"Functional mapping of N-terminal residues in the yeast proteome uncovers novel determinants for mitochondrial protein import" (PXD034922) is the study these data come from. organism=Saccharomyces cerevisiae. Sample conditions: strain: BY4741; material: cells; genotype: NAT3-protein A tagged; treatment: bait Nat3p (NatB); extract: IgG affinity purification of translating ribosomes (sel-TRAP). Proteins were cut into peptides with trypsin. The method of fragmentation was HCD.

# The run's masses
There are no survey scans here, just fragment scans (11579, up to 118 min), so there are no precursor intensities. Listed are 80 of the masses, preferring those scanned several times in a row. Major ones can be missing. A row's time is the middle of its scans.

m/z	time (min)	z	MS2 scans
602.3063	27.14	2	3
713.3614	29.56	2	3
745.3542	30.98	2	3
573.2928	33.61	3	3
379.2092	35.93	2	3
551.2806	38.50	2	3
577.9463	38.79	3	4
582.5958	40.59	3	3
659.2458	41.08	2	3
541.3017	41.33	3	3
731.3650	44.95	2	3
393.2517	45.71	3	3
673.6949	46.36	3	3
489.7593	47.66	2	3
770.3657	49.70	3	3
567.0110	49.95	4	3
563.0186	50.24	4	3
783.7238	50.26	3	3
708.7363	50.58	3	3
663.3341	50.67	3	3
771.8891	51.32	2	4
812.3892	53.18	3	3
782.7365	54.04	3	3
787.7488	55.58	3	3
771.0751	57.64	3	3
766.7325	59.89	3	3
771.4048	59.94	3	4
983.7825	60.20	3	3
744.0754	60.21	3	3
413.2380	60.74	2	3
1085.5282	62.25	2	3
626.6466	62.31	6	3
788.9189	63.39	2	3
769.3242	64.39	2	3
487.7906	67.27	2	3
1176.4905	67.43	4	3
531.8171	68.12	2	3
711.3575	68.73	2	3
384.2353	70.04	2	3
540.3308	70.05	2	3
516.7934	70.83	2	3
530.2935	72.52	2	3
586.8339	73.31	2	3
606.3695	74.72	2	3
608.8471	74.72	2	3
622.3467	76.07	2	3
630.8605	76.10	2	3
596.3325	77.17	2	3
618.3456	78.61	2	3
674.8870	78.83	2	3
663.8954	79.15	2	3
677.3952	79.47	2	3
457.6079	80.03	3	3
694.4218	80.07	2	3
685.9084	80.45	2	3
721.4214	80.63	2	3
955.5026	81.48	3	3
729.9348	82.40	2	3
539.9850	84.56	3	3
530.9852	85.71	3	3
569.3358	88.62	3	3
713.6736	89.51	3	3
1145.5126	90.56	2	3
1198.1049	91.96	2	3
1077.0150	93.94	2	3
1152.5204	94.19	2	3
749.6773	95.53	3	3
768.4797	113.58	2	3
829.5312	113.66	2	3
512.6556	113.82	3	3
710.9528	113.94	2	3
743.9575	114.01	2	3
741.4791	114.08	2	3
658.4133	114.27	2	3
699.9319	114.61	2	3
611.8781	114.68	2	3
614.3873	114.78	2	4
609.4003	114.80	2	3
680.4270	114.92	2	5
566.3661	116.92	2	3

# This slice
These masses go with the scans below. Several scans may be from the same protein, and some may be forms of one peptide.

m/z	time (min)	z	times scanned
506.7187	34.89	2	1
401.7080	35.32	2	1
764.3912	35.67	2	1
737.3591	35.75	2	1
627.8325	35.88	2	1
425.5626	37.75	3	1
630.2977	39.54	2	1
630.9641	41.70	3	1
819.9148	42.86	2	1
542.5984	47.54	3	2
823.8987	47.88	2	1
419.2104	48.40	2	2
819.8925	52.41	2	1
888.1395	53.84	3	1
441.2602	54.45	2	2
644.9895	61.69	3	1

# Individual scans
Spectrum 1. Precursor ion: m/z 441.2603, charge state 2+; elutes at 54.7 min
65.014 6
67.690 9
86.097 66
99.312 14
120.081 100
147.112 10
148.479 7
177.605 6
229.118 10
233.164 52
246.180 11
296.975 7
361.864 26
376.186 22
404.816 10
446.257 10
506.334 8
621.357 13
What each peak is:
* 86.097 = Imm-L/I
* 120.081 = Imm-F
* 147.112 = y1
* 229.118 = internal-ID
* 233.164 = a2
* 246.180 = y2
* 376.186 = b3
* 506.334 = y4
* 621.357 = y5
Top candidate: FIDLFVK
Probability: 90%
Also possible: none in contention

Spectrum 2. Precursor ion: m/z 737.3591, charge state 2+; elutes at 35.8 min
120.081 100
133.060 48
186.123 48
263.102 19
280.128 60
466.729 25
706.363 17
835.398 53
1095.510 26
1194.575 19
What each peak is:
* 120.081 = Imm-F
* 133.060 = y1
* 186.123 = a2
* 263.102 = y2-NH3
* 280.128 = y2
* 466.729 = b8++
* 706.363 = b6
* 835.398 = b7
* 1095.510 = b9
* 1194.575 = b10
Top candidate: NVQVHQEPYVFN
Probability: 99%
Also possible: none in contention

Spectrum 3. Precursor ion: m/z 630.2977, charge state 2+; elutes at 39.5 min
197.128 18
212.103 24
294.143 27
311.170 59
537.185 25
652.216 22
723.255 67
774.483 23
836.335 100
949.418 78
What each peak is: no ion series assigned
Top candidate: unknown

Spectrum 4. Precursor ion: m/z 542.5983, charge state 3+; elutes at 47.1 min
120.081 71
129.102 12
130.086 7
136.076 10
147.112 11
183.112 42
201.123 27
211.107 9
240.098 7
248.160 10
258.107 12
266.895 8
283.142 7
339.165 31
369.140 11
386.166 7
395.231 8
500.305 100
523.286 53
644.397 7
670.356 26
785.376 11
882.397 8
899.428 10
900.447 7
What each peak is:
* 120.081 = Imm-F
* 129.102 = y1-H2O
* 130.086 = y1-NH3
* 147.112 = y1
* 201.123 = a2
* 211.107 = b2-H2O
* 240.098 = internal-QE-H2O
* 248.160 = y2
* 258.107 = internal-QE
* 339.165 = b3-H2O
* 386.166 = internal-QEQ
* 395.231 = y3
* 523.286 = y5
* 670.356 = y6
* 785.376 = y7
* 882.397 = y8-NH3
* 899.428 = y8
Top candidate: EVQEQINDFGAFTK
Probability: 98%
Also possible: none in contention

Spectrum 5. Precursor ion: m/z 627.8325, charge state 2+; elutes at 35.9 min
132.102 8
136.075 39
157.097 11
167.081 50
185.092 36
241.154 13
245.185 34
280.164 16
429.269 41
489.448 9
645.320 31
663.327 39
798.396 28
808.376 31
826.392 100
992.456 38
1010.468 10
What each peak is: no ion series assigned
Top candidate: no confident match

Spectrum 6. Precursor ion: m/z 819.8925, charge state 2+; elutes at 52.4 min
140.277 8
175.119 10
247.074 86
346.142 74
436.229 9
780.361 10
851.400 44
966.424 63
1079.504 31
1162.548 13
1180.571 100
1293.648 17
What each peak is:
* 175.119 = y1
* 247.074 = b2
* 346.142 = b3
* 436.229 = y3
* 780.361 = y6
* 851.400 = y7
* 966.424 = y8
* 1079.504 = y9
* 1162.548 = y10-H2O
* 1293.648 = y11
Top candidate: MDVITLDATNENFR
Probability: 99%
Also possible: none in contention

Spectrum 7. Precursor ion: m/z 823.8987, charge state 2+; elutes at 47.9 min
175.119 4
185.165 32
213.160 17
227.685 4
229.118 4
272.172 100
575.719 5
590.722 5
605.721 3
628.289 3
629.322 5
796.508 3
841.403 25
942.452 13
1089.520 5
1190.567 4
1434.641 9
What each peak is:
* 175.119 = y1
* 185.165 = a2
* 213.160 = b2
* 229.118 = internal-VE
* 272.172 = y2
* 629.322 = y5
* 841.403 = y7
* 942.452 = y8
* 1089.520 = y9
* 1190.567 = y10
* 1434.641 = y12
Top candidate: IVEDTFTPDLEDPR
Probability: 99%
Also possible: none in contention

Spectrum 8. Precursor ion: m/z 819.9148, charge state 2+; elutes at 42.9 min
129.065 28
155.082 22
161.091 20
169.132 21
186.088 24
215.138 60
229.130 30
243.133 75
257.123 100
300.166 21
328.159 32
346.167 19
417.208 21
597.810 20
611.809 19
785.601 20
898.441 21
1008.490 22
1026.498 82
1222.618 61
What each peak is:
* 129.065 = internal-AG
* 155.082 = internal-GP
* 161.091 = y2
* 186.088 = internal-NA
* 215.138 = a2
* 243.133 = b2
* 257.123 = internal-AGAG
* 346.167 = y5
* 417.208 = y6
* 611.809 = b12++
* 898.441 = b8
* 1008.490 = b10-H2O
* 1026.498 = b10
* 1222.618 = b12
Top candidate: EILSGFHNAGPVAGAGAA
Probability: 90%
Also possible: none in contention

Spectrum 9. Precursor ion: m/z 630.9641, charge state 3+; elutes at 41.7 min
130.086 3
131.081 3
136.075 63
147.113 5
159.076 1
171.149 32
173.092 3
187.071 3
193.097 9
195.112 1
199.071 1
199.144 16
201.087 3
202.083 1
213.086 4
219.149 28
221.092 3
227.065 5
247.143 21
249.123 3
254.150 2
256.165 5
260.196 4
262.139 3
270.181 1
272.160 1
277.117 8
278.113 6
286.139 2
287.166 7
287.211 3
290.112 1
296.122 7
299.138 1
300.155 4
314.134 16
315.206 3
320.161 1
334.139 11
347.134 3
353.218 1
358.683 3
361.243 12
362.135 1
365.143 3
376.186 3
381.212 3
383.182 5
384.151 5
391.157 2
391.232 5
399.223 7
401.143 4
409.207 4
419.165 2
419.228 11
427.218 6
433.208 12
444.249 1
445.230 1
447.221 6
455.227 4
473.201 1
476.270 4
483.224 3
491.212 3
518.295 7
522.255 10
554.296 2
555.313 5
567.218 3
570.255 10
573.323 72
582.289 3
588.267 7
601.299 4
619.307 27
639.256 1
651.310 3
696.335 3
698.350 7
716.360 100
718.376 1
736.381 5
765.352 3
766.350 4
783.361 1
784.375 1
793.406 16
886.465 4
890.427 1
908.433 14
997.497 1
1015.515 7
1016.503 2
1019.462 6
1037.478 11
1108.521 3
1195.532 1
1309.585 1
What each peak is:
* 130.086 = y1-NH3
* 131.081 = internal-SA-CO
* 136.075 = Imm-Y
* 147.113 = y1
* 159.076 = internal-SA
* 171.149 = a2
* 173.092 = internal-AE-CO
* 193.097 = internal-GY-CO
* 199.144 = b2
* 201.087 = internal-AE
* 202.083 = internal-NS
* 213.086 = internal-PD
* 221.092 = internal-GY
* 256.165 = b3
* 260.196 = y2
* 278.113 = internal-YN
* 287.166 = y5++
* 296.122 = internal-PDT-H2O
* 314.134 = internal-PDT
* 320.161 = internal-VGY
* 347.134 = internal-YNS-H2O
* 361.243 = y3
* 365.143 = internal-YNS
* 391.232 = a4
* 419.228 = b4
* 427.218 = internal-PDTL
* 476.270 = y4
* 483.224 = internal-VGYY
* 554.296 = a5
* 555.313 = y5-H2O
* 573.323 = y5
* 582.289 = b5
* 696.335 = b6
* 718.376 = y6-H2O
* 736.381 = y6
* 765.352 = b7-H2O
* 783.361 = b7
* 793.406 = y7
* 890.427 = y8-H2O
* 908.433 = y8
* 1019.462 = y9-H2O
* 1037.478 = y9
* 1108.521 = y10
* 1195.532 = y11
* 1309.585 = y12
Top candidate: VVGYYNSAEDGYPDTLK
Probability: 99%
Also possible: none in contention

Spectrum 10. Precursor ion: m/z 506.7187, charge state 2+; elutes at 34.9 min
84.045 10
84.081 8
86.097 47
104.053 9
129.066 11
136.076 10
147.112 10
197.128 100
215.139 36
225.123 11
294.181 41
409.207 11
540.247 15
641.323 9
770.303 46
What each peak is:
* 84.045 = Imm-E-H2O
* 84.081 = Imm-K-NH3
* 86.097 = Imm-L/I
* 104.053 = Imm-M
* 147.112 = y1
* 215.139 = a2
* 225.123 = b2-H2O
* 294.181 = y2
* 409.207 = y3
* 540.247 = y4
* 770.303 = y6
Top candidate: EIDDMDFK
Probability: 99%
Also possible: none in contention

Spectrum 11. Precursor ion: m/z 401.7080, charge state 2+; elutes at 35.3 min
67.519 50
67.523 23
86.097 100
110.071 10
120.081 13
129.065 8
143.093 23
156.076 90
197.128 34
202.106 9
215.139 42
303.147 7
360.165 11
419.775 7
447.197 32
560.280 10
What each peak is:
* 86.097 = Imm-L/I
* 110.071 = Imm-H
* 120.081 = Imm-F
* 156.076 = y1
* 215.139 = a2
* 303.147 = y2
* 360.165 = y3
* 447.197 = y4
* 560.280 = y5
Top candidate: EILSGFH
Probability: 99%
Also possible: none in contention

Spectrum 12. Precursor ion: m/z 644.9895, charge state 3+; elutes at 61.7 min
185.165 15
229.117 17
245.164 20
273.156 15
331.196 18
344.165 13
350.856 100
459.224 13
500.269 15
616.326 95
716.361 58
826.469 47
What each peak is:
* 229.117 = b2
* 331.196 = y3
* 616.326 = y6
* 826.469 = y8
Top candidate: IDMNLMFNQPLPTSPSK
Probability: 90%
Also possible: none in contention

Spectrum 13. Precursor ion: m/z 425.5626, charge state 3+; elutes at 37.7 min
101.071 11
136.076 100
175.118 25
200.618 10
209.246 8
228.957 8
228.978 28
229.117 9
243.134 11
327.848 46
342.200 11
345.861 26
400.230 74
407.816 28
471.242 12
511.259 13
What each peak is:
* 101.071 = Imm-Q
* 136.076 = Imm-Y
* 175.118 = y1
* 200.618 = y3++
* 229.117 = internal-EV
* 243.134 = b2
* 342.200 = b3
* 400.230 = y3
* 471.242 = b4
* 511.259 = y4-NH3
Top candidate: IEVEIYQPQR
Probability: 99%
Also possible: none in contention

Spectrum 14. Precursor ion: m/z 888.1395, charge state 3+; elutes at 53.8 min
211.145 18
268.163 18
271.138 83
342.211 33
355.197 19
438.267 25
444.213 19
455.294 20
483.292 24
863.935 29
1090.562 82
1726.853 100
What each peak is:
* 211.145 = internal-LP
* 268.163 = internal-PLG
* 271.138 = b3
* 355.197 = internal-EKP
* 444.213 = y4
* 455.294 = a5
* 483.292 = b5
* 863.935 = y16++
* 1090.562 = y21++
* 1726.853 = y16
Top candidate: VGNVLPLGSVPEGTIVSNVEEKPGDR
Probability: 60%
Also possible: none in contention

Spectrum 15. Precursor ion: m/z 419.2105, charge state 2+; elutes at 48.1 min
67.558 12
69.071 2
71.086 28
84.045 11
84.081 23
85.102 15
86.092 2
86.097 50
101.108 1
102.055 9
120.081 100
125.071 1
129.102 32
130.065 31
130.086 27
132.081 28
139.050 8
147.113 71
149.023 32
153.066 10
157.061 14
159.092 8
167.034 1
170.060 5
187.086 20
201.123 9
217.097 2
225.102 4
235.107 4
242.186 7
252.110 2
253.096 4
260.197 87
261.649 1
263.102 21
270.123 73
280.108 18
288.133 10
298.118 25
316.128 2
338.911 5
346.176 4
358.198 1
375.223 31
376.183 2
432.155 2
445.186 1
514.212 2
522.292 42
What each peak is: no ion series assigned
Top candidate: not identified

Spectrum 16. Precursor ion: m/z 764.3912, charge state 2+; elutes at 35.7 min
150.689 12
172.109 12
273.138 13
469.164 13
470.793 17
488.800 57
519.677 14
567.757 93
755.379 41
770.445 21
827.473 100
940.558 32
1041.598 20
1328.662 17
What each peak is:
* 172.109 = a2
* 469.164 = b5-H2O
* 755.379 = parent-H2O++
* 770.445 = y7
* 827.473 = y8
* 940.558 = y9
* 1041.598 = y10
* 1328.662 = y13
Top candidate: QADGDTLGPVNTAIR
Probability: 90%
Also possible: none in contention

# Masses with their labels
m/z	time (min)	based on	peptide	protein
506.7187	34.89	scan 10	EIDDMDFK	ESF1
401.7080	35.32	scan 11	EILSGFH	RPP1B
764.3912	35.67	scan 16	QADGDTLGPVNTAIR	LEA1
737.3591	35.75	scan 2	NVQVHQEPYVFN	RPS0B (or a close relative)
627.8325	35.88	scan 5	no label	-
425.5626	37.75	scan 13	IEVEIYQPQR	YRA2
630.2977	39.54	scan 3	no label	-
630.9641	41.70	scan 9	VVGYYNSAEDGYPDTLK	NAT3
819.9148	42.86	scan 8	EILSGFHNAGPVAGAGAA	RPP1B
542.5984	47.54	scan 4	EVQEQINDFGAFTK	NOP56
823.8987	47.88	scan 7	IVEDTFTPDLEDPR	ESF1
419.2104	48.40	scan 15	no label	-
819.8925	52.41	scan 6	MDVITLDATNENFR	RPS4B
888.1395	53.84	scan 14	VGNVLPLGSVPEGTIVSNVEEKPGDR (uncertain)	RPL2B, if the peptide is right
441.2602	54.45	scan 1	FIDLFVK	NAT3
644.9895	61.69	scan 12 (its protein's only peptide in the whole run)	IDMNLMFNQPLPTSPSK	NDD1 (rests on one peptide)

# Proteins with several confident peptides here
- Scans 1 and 9: 2 peptides of N-terminal acetyltransferase B complex catalytic subunit NAT3 (NAT3, Q06504). These scans cover residues 113-119 and 140-156 of its 195 residues.
- Scans 7 and 10: 2 peptides of Pre-rRNA-processing protein ESF1 (ESF1, Q06344). These scans cover residues 355-362 and 536-549 of its 628 residues.
- Scans 8 and 11: 2 peptides of Large ribosomal subunit protein P1B (RPP1B, P10622). These scans cover residues 55-72 of its 106 residues.